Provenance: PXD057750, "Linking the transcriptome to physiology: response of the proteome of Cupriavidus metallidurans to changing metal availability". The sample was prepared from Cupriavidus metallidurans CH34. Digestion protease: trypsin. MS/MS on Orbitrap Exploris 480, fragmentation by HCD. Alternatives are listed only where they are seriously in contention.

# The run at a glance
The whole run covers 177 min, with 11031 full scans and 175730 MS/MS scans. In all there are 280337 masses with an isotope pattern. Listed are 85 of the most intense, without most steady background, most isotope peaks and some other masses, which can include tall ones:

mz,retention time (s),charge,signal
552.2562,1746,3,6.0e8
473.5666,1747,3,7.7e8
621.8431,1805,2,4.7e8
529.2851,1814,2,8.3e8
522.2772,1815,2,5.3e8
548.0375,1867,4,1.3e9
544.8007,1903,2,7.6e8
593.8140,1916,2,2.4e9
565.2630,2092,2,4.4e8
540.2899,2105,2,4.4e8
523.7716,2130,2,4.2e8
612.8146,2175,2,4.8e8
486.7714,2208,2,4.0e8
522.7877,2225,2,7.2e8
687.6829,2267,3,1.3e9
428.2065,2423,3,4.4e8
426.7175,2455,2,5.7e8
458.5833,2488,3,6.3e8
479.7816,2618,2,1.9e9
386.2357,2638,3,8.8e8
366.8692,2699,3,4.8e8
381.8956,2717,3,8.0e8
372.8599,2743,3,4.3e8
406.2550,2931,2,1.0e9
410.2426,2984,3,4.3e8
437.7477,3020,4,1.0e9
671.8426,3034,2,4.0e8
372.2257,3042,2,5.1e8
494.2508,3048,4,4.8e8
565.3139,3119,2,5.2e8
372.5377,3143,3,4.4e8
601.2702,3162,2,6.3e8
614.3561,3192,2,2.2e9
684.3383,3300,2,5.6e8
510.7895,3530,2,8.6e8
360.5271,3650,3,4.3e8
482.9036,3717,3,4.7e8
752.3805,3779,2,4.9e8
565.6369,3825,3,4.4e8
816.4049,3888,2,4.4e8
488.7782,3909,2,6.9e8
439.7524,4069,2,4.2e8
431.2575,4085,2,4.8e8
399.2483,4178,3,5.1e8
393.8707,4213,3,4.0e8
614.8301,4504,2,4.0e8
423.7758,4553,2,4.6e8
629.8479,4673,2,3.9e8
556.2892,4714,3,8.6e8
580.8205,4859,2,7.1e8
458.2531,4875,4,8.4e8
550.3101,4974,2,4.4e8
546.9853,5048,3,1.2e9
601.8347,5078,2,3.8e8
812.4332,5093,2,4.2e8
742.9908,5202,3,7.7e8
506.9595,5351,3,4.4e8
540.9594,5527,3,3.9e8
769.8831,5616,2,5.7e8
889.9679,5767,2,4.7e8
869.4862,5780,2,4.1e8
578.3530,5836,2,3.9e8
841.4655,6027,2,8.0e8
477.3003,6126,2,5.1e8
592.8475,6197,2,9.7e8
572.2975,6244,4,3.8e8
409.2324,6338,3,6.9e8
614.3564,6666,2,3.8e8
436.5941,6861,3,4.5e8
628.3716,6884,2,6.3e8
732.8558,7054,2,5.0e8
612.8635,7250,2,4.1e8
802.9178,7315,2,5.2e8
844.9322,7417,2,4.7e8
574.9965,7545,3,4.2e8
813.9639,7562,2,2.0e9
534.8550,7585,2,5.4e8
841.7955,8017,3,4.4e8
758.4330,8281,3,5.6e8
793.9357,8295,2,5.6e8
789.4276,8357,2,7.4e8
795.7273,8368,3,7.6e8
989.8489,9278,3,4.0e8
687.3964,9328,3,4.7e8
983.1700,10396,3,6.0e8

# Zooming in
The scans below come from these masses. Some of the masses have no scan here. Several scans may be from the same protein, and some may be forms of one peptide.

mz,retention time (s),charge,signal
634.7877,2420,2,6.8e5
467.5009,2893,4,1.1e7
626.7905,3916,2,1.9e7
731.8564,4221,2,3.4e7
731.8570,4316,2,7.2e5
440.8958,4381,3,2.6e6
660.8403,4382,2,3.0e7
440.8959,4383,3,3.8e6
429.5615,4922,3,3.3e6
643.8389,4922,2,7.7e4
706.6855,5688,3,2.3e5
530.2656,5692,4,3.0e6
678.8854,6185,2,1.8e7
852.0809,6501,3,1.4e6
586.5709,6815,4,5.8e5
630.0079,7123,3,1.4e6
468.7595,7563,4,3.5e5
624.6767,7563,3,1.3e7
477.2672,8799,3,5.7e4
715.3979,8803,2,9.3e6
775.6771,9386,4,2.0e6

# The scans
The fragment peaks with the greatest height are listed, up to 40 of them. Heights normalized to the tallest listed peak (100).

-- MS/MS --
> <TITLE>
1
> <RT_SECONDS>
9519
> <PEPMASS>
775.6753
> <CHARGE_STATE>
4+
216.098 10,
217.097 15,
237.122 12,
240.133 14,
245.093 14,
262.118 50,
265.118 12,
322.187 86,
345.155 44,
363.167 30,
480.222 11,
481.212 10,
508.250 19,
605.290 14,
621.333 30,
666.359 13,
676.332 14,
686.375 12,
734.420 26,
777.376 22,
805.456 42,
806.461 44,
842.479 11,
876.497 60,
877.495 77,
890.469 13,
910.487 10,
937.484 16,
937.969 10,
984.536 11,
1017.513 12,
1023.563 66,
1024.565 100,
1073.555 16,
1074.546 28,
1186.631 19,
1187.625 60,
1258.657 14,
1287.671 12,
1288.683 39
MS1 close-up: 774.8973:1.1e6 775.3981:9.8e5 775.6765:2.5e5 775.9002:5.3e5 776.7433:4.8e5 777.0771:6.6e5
Suggested sequence: FKPAAVIDVATLTGAC[+57.0215]IIALGHVN[+0.9840]SGLYAR (high, 85%)
Protein: Probable cytosol aminopeptidase (pepA, Q1LJJ6)
Assigned peaks:
666.359  y(6)
686.375  y(13)++
842.479  b(8)
937.484  y(18)++
1017.513  y(9)
1187.625  y(11)
1258.657  y(12)

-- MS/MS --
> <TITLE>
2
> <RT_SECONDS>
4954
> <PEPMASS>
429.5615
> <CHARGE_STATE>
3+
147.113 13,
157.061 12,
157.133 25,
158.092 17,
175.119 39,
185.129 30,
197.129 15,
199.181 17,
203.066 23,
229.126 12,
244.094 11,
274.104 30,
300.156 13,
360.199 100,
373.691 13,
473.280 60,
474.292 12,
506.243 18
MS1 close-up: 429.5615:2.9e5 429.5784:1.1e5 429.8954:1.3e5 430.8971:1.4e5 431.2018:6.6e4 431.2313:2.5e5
Suggested sequence: SDALADQLLGAGR (high, 90%)
Protein: Probable cytosol aminopeptidase (pepA, Q1LJJ6)
Assigned peaks:
157.133  int. AL-CO
158.092  y(1)-NH3
175.119  y(1)
185.129  int. AL
203.066  b(2)
244.094  int. DQ
274.104  b(3)
300.156  int. DAL
360.199  y(4)
473.280  y(5)

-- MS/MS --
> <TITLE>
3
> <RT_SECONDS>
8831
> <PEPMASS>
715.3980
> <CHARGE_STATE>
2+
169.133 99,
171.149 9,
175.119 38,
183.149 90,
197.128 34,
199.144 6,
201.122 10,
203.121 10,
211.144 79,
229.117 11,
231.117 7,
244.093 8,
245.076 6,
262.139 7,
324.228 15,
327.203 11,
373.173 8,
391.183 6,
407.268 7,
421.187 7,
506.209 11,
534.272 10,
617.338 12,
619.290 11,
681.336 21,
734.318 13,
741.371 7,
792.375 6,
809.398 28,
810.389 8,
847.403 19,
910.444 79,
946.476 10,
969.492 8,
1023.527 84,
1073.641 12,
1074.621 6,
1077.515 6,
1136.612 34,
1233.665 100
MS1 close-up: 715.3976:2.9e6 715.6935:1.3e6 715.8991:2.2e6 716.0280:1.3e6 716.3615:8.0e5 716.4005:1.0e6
Suggested sequence: PVPLLTQFLMDR (very high, 99%)
Protein: Probable cytosol aminopeptidase (pepA, Q1LJJ6)
Assigned peaks:
169.133  a(2)
175.119  y(1)
183.149  int. PL-CO
197.128  b(2)
211.144  int. PL
324.228  int. PLL
407.268  b(4)
421.187  y(3)
534.272  y(4)
617.338  y(10)++
681.336  y(5)
792.375  y(6)-NH3
809.398  y(6)
910.444  y(7)
1023.527  y(8)
1136.612  y(9)
1233.665  y(10)

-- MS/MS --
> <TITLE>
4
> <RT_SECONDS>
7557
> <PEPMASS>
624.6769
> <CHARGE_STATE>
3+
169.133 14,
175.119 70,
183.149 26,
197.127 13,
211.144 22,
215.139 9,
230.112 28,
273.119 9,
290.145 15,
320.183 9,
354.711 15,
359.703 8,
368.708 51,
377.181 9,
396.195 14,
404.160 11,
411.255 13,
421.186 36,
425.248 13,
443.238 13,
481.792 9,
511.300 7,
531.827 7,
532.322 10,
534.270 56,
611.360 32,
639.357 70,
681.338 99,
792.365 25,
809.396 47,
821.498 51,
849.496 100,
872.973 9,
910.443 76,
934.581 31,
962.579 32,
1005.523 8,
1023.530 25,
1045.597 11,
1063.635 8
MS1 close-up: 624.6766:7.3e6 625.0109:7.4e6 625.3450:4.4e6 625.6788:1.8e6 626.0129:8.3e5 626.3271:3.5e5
Against scan 3, this peptide measures about 442.23 Da heavier. Shared peaks include that scan's y(1), y(3), y(4), y(5), y(6), y(7) and y(8). Shifted by that mass: that scan's b(2) to 639.357 (b(7) here), b(4) to 849.496 (b(9) here).
Suggested sequence: GATGRPVPLLTQFLMDR (very high, 99%)
Protein: Probable cytosol aminopeptidase (pepA, Q1LJJ6)
Assigned peaks:
169.133  int. PV-CO
175.119  y(1)
183.149  int. PL-CO
197.127  int. PV
211.144  int. PL
215.139  int. LT
230.112  b(3)
273.119  y(2)-NH3
290.145  y(2)
320.183  b(7)++
359.703  b(8)-H2O++
368.708  b(8)++
377.181  int. TQF
396.195  y(6)-H2O++
404.160  y(3)-NH3
421.186  y(3)
425.248  b(9)++
443.238  b(5)
481.792  b(10)++
532.322  b(11)++
534.270  y(4)
611.360  a(7)
639.357  b(7)
681.338  y(5)
792.365  y(6)-NH3
809.396  y(6)
821.498  a(9)
849.496  b(9)
910.443  y(7)
934.581  a(10)
962.579  b(10)
1005.523  y(8)-H2O
1023.530  y(8)
1063.635  b(11)

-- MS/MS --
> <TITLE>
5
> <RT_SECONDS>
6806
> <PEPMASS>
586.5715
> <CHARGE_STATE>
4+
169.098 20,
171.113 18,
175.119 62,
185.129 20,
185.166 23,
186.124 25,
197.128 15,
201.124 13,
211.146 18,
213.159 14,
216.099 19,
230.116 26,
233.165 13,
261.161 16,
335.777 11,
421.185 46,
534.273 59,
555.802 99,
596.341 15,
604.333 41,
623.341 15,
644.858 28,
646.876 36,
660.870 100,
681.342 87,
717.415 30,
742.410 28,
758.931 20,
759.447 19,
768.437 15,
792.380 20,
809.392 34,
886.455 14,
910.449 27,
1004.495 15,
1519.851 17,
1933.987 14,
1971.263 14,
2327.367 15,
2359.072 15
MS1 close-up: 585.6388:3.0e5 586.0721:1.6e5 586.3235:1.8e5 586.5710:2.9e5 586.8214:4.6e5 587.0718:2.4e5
Suggested sequence: SGAAK[+57.0215]GATGRPVPLLTQFLMDR (very low, 35%)
Protein: Probable cytosol aminopeptidase (pepA, Q1LJJ6), if the peptide is right
Assigned peaks:
175.119  y(1)
197.128  int. PV
211.146  int. PL
216.099  b(3)
230.116  int. TQ
233.165  int. FL-CO
261.161  int. FL
421.185  y(3)
534.273  y(4)
555.802  b(12)++
604.333  b(13)++
660.870  b(14)++
681.342  y(5)
717.415  b(15)++
758.931  b(16)-H2O++
792.380  y(6)-NH3
809.392  y(6)
910.449  y(7)

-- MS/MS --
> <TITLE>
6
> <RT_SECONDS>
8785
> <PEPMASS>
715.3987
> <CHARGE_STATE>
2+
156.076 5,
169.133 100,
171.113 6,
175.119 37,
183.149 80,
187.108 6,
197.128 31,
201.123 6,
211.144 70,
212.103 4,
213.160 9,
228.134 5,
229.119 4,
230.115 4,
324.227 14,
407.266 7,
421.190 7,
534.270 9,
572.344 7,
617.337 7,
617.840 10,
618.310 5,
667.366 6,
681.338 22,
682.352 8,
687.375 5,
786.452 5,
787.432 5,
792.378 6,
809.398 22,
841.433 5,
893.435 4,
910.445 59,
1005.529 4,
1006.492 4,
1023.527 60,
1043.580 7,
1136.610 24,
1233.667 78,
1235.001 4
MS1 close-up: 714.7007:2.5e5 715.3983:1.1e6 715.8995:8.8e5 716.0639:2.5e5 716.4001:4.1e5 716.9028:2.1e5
Same precursor as scan 3. Recurring here: scan 3's y(4), y(5), y(6), y(7), y(8), y(9), y(10) and y(10)++.
Suggested sequence: PVPLLTQFLMDR (very high, 99%)
Protein: Probable cytosol aminopeptidase (pepA, Q1LJJ6)
Assigned peaks:
169.133  a(2)
175.119  y(1)
183.149  int. PL-CO
197.128  b(2)
211.144  int. PL
212.103  int. TQ-H2O
230.115  int. TQ
324.227  int. PLL
407.266  b(4)
421.190  y(3)
534.270  y(4)
617.337  y(10)++
681.338  y(5)
792.378  y(6)-NH3
809.398  y(6)
910.445  y(7)
1006.492  y(8)-NH3
1023.527  y(8)
1136.610  y(9)
1233.667  y(10)

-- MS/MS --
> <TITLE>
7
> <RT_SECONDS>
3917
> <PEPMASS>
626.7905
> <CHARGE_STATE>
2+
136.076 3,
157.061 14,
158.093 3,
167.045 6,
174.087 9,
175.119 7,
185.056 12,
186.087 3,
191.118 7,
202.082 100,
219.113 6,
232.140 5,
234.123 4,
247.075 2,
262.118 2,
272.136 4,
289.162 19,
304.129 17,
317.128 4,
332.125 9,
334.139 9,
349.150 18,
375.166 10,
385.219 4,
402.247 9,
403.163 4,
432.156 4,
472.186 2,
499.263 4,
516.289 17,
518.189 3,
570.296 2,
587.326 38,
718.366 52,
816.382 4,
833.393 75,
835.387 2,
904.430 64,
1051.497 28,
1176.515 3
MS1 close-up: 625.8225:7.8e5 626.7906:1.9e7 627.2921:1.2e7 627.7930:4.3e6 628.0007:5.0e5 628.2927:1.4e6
Suggested sequence: SNFADMANIGGR (very high, 99%)
Protein: Probable cytosol aminopeptidase (pepA, Q1LJJ6)
Assigned peaks:
158.093  y(1)-NH3
174.087  a(2)
175.119  y(1)
185.056  b(2)-NH3
186.087  int. AN
191.118  int. FA-CO
202.082  b(2)
219.113  int. FA
232.140  y(2)
234.123  int. NF-CO
247.075  int. DM
262.118  int. NF
272.136  y(3)-NH3
289.162  y(3)
317.128  int. MAN
332.125  b(3)-NH3
334.139  int. FAD
349.150  b(3)
385.219  y(4)-NH3
402.247  y(4)
403.163  b(4)-NH3
432.156  int. DMAN
499.263  y(5)-NH3
516.289  y(5)
518.189  b(5)-NH3
570.296  y(6)-NH3
587.326  y(6)
718.366  y(7)
833.393  y(8)
904.430  y(9)
1051.497  y(10)

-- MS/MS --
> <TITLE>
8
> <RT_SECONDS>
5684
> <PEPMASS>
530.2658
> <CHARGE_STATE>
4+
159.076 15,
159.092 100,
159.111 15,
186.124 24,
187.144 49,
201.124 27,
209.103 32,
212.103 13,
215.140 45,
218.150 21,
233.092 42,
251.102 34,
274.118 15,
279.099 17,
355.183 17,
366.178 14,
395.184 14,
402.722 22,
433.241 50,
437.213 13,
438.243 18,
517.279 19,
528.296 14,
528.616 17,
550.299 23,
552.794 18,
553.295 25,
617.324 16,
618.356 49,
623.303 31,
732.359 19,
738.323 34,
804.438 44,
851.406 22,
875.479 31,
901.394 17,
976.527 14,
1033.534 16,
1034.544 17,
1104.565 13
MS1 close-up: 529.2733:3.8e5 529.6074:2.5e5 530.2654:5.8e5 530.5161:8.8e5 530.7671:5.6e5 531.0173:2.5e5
Suggested sequence: YDWAHLDIAGTAWK[+57.0215]SGAAK (high, 90%)
Protein: Probable cytosol aminopeptidase (pepA, Q1LJJ6)
Assigned peaks:
159.076  int. GT
159.092  immonium W
201.124  y(2)-NH3
209.103  int. AH
218.150  y(2)
251.102  a(2)
279.099  b(2)
366.178  int. HLD
395.184  int. WAH
402.722  y(7)++
433.241  y(5)
437.213  int. AHLD
438.243  y(8)++
517.279  y(10)++
552.794  y(11)++
553.295  y(11)++ isotope
618.356  y(6)
804.438  y(7)
875.479  y(8)
901.394  b(7)
976.527  y(9)
1033.534  y(10)
1034.544  y(10) isotope
1104.565  y(11)

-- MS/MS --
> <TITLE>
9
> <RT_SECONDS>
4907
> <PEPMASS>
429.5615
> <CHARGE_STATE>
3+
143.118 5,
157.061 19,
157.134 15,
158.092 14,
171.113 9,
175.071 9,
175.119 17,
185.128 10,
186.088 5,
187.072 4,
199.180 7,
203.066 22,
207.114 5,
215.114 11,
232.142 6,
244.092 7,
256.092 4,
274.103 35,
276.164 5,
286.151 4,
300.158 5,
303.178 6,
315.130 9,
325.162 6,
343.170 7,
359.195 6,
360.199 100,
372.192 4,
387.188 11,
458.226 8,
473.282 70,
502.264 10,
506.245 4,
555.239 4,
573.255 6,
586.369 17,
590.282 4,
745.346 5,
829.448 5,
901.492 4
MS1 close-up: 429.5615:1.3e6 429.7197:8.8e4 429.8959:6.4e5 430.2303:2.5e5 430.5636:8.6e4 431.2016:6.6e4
The same precursor as scan 2. Shared peaks include scan 2's b(2), b(3), y(1), y(4) and y(5).
Suggested sequence: SDALADQLLGAGR (very high, 99%)
Protein: Probable cytosol aminopeptidase (pepA, Q1LJJ6)
Assigned peaks:
143.118  int. LG-CO
157.134  int. AL-CO
158.092  y(1)-NH3
171.113  int. LG
175.071  a(2)
175.119  y(1)
185.128  int. AL
186.088  int. GAG
187.072  int. DA
203.066  b(2)
215.114  y(2)-NH3
232.142  y(2)
244.092  int. DQ
256.092  b(3)-H2O
274.103  b(3)
286.151  y(3)-NH3
300.158  int. DAL
303.178  y(3)
315.130  int. ADQ
343.170  y(4)-NH3
359.195  a(4)
360.199  y(4)
387.188  b(4)
458.226  b(5)
473.282  y(5)
555.239  b(6)-H2O
573.255  b(6)
586.369  y(6)
829.448  y(8)

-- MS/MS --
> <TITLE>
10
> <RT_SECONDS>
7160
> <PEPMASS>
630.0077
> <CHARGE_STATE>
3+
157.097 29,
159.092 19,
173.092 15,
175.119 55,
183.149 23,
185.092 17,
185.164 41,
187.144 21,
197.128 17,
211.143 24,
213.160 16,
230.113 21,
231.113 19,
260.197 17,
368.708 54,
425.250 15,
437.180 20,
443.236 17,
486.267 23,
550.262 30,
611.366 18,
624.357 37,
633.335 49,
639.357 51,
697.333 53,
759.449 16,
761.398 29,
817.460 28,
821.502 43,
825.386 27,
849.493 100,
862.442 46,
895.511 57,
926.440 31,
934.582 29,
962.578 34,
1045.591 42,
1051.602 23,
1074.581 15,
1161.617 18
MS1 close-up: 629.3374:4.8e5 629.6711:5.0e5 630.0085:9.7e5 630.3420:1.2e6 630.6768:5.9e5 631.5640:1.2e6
Against scan 4, the neutral mass is about 15.99 Da heavier. The peaks in common include scan 4's b(3), b(5), b(7), b(8)++, b(9), b(9)++, b(10) and y(1). Shifted by that mass: scan 4's y(3) to 437.180, y(4) to 550.262, y(5) to 697.333, y(6) to 825.386, y(7) to 926.440.
Suggested sequence: GATGRPVPLLTQFLM[+15.9949]DR (very high, 99%)
Protein: Probable cytosol aminopeptidase (pepA, Q1LJJ6)
Assigned peaks:
173.092  int. AT
175.119  y(1)
183.149  int. PL-CO
197.128  int. PV
211.143  int. PL
230.113  b(3)
368.708  b(8)++
425.250  b(9)++
437.180  y(3)
443.236  b(5)
486.267  y(4)-CH4SO
550.262  y(4)
611.366  a(7)
633.335  y(5)-CH4SO
639.357  b(7)
697.333  y(5)
761.398  y(6)-CH4SO
821.502  a(9)
825.386  y(6)
849.493  b(9)
862.442  y(7)-CH4SO
926.440  y(7)
934.582  a(10)
962.578  b(10)

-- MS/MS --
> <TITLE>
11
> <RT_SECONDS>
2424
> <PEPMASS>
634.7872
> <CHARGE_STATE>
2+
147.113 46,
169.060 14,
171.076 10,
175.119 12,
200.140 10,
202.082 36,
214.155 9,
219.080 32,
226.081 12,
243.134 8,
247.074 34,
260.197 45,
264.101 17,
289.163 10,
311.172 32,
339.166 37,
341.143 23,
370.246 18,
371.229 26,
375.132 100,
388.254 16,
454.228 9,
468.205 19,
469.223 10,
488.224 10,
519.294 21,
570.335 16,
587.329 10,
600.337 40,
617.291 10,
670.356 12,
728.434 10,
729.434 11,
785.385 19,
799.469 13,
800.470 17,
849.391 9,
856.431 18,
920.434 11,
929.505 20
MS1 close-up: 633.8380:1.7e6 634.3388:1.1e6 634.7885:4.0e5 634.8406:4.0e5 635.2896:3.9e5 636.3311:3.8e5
Compared with scan 7, the neutral mass is about 15.99 Da heavier. Shared peaks include that scan's b(2), y(1), y(3) and y(6). Moved by the same mass: that scan's y(8) to 849.391, y(9) to 920.434.
Suggested sequence: SNFADM[+15.9949]ANIGGR (high, 85%)
Protein: Probable cytosol aminopeptidase (pepA, Q1LJJ6)
Assigned peaks:
175.119  y(1)
202.082  b(2)
289.163  y(3)
587.329  y(6)
849.391  y(8)
856.431  y(9)-CH4SO
920.434  y(9)

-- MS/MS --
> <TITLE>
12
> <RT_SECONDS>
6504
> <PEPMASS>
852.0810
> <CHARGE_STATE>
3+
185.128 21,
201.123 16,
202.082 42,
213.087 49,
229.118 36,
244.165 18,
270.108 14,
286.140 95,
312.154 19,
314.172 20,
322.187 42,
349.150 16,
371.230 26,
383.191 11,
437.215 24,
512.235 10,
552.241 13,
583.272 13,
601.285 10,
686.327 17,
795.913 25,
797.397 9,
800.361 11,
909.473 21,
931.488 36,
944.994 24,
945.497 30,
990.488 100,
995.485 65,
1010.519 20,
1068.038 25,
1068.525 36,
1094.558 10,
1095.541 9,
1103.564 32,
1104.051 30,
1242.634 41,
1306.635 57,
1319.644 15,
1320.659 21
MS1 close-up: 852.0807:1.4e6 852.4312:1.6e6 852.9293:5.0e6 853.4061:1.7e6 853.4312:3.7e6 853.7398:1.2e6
Suggested sequence: SNFADMANIGGRPAGSVTAAC[+57.0215]FLAR (high, 90%)
Protein: Probable cytosol aminopeptidase (pepA, Q1LJJ6)
Assigned peaks:
202.082  b(2)
349.150  b(3)
795.913  y(16)++
909.473  y(8)
944.994  y(19)++
945.497  y(19)++ isotope
1010.519  y(20)++
1068.038  y(21)++
1094.558  y(22)-H2O++
1095.541  y(10)
1103.564  y(22)++
1320.659  y(13)

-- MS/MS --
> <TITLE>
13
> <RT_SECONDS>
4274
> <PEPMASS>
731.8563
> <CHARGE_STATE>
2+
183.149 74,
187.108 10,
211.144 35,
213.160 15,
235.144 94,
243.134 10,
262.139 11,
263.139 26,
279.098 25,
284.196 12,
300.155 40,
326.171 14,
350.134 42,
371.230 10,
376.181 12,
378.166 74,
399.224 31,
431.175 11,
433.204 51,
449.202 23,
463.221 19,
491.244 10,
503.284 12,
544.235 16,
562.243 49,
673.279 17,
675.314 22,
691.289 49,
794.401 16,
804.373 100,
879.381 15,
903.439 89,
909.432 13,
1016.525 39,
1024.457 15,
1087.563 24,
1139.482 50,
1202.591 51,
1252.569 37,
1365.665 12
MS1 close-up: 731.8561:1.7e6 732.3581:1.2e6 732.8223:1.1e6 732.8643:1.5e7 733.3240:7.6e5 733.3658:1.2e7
Suggested sequence: LPLDDDYQDQLK (very high, 99%)
Protein: Probable cytosol aminopeptidase (pepA, Q1LJJ6)
Assigned peaks:
183.149  a(2)
211.144  b(2)
326.171  int. PLD
371.230  y(3)-NH3
503.284  y(4)
675.314  y(11)++
794.401  y(6)
909.432  y(7)
1024.457  y(8)
1139.482  y(9)
1252.569  y(10)

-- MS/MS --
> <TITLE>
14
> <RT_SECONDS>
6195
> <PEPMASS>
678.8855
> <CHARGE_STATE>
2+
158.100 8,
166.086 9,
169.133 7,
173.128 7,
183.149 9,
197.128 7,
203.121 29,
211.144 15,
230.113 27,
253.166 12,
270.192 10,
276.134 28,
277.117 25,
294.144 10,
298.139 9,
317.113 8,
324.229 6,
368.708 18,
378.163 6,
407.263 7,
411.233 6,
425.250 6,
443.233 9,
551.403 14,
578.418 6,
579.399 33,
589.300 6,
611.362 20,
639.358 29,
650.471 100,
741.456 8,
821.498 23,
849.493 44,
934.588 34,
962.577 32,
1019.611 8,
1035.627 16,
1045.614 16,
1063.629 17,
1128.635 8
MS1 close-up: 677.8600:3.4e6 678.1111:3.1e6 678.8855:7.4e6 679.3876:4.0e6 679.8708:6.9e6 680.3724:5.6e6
Relative to scan 4, this peptide measures about 515.25 Da lighter. Recurring here: that scan's b(3), b(5), b(7), b(8)++, b(9), b(9)++, b(10) and b(11). Moved by the same mass: scan 4's y(5) to 166.086 (y(1) here), y(6) to 294.144 (y(2) here).
Suggested sequence: GATGRPVPLLTQF (very high, 99%)
Protein: Probable cytosol aminopeptidase (pepA, Q1LJJ6)
Assigned peaks:
166.086  y(1)
230.113  b(3)
276.134  y(2)-H2O
277.117  y(2)-NH3
294.144  y(2)
324.229  int. PLL
368.708  b(8)++
378.163  y(3)-NH3
407.263  int. PVPL
425.250  b(9)++
443.233  b(5)
611.362  a(7)
639.358  b(7)
821.498  a(9)
849.493  b(9)
934.588  a(10)
962.577  b(10)
1035.627  a(11)
1045.614  b(11)-H2O
1063.629  b(11)

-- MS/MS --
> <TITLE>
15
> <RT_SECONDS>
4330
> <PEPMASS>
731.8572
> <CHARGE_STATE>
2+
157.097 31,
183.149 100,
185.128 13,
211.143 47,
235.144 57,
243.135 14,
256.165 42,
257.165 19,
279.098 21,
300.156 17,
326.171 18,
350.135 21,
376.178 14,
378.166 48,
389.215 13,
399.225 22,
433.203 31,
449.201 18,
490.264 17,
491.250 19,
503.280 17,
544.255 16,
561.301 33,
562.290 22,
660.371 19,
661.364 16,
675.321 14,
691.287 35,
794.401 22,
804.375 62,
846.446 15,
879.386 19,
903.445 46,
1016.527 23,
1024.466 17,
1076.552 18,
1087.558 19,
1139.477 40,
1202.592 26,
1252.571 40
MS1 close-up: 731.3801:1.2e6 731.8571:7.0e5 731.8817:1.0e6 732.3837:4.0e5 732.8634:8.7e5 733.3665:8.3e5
Same precursor as scan 13. Recurring here: scan 13's b(2), y(4), y(6), y(8), y(9), y(10) and y(11)++.
Suggested sequence: LPLDDDYQDQLK (very high, 99%)
Protein: Probable cytosol aminopeptidase (pepA, Q1LJJ6)
Assigned peaks:
183.149  a(2)
211.143  b(2)
326.171  int. PLD
503.280  y(4)
675.321  y(11)++
794.401  y(6)
1024.466  y(8)
1139.477  y(9)
1252.571  y(10)

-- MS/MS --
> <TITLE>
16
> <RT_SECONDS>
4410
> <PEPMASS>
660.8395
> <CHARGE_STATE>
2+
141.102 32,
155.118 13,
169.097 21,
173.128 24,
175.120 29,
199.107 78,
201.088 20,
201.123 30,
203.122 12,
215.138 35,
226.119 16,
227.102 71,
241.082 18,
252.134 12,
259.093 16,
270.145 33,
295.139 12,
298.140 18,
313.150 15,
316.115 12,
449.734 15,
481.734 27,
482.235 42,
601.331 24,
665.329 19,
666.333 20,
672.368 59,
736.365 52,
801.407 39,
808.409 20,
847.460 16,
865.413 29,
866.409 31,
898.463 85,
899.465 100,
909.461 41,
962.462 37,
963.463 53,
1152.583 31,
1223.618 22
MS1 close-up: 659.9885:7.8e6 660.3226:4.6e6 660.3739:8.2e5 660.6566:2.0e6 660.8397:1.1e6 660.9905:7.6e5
Suggested sequence: PAGSVTAAC[+57.0215]FLAR (very high, 99%)
Protein: Probable cytosol aminopeptidase (pepA, Q1LJJ6)
Assigned peaks:
141.102  a(2)
169.097  b(2)
175.120  y(1)
226.119  b(3)
295.139  b(4)-H2O
313.150  b(4)
666.333  y(5)
808.409  y(7)
909.461  y(8)
1152.583  y(11)
1223.618  y(12)

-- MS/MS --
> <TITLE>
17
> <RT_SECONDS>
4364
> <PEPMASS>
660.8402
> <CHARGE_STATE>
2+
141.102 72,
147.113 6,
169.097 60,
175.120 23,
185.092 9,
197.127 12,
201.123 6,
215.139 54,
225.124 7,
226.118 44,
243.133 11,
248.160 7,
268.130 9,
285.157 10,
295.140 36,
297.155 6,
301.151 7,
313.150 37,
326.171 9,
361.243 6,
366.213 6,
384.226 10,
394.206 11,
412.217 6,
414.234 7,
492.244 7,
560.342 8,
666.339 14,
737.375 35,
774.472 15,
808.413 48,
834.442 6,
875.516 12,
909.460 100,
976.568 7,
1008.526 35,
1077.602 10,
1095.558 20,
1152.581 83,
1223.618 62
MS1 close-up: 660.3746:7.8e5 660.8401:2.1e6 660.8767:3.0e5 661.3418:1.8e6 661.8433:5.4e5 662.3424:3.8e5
Same precursor as scan 16. Shared peaks include scan 16's b(3), b(4), y(1), y(5), y(7), y(8), y(11) and y(12).
Suggested sequence: PAGSVTAAC[+57.0215]FLAR (very high, 99%)
Protein: Probable cytosol aminopeptidase (pepA, Q1LJJ6)
Assigned peaks:
141.102  a(2)
169.097  b(2)
175.120  y(1)
201.123  int. VT
226.118  b(3)
285.157  a(4)
295.140  b(4)-H2O
313.150  b(4)
384.226  a(5)
394.206  b(5)-H2O
412.217  b(5)
666.339  y(5)
737.375  y(6)
808.413  y(7)
909.460  y(8)
1008.526  y(9)
1095.558  y(10)
1152.581  y(11)
1223.618  y(12)

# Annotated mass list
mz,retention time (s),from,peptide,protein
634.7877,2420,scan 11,SNFADM[+15.9949]ANIGGR,pepA
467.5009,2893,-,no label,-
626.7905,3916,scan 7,SNFADMANIGGR,pepA
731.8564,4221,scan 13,LPLDDDYQDQLK,pepA
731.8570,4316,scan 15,LPLDDDYQDQLK,pepA
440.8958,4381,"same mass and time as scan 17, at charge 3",PAGSVTAAC[+57.0215]FLAR,pepA
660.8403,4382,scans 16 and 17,PAGSVTAAC[+57.0215]FLAR,pepA
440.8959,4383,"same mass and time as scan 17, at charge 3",PAGSVTAAC[+57.0215]FLAR,pepA
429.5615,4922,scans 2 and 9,SDALADQLLGAGR,pepA
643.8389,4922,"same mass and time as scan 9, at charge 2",SDALADQLLGAGR,pepA
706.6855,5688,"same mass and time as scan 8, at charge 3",YDWAHLDIAGTAWK[+57.0215]SGAAK,pepA
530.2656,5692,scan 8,YDWAHLDIAGTAWK[+57.0215]SGAAK,pepA
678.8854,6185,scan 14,GATGRPVPLLTQF,pepA
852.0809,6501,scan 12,SNFADMANIGGRPAGSVTAAC[+57.0215]FLAR,pepA
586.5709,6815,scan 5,SGAAK[+57.0215]GATGRPVPLLTQFLMDR (only a guess),"pepA, if the peptide is right"
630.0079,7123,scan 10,GATGRPVPLLTQFLM[+15.9949]DR,pepA
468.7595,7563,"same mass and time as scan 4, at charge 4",GATGRPVPLLTQFLMDR,pepA
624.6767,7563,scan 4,GATGRPVPLLTQFLMDR,pepA
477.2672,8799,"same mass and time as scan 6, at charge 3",PVPLLTQFLMDR,pepA
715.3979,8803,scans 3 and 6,PVPLLTQFLMDR,pepA
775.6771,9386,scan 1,FKPAAVIDVATLTGAC[+57.0215]IIALGHVN[+0.9840]SGLYAR,pepA

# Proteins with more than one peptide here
- Scans 1, 2, 3, 4, 6, 7, 8, 9, 10, 11, 12, 13, 14, 15, 16 and 17: 10 peptides of Probable cytosol aminopeptidase (pepA, Q1LJJ6). These scans cover residues 381-423, 432-468 and 473-508 of its 510 residues. Scan 5 may belong here too.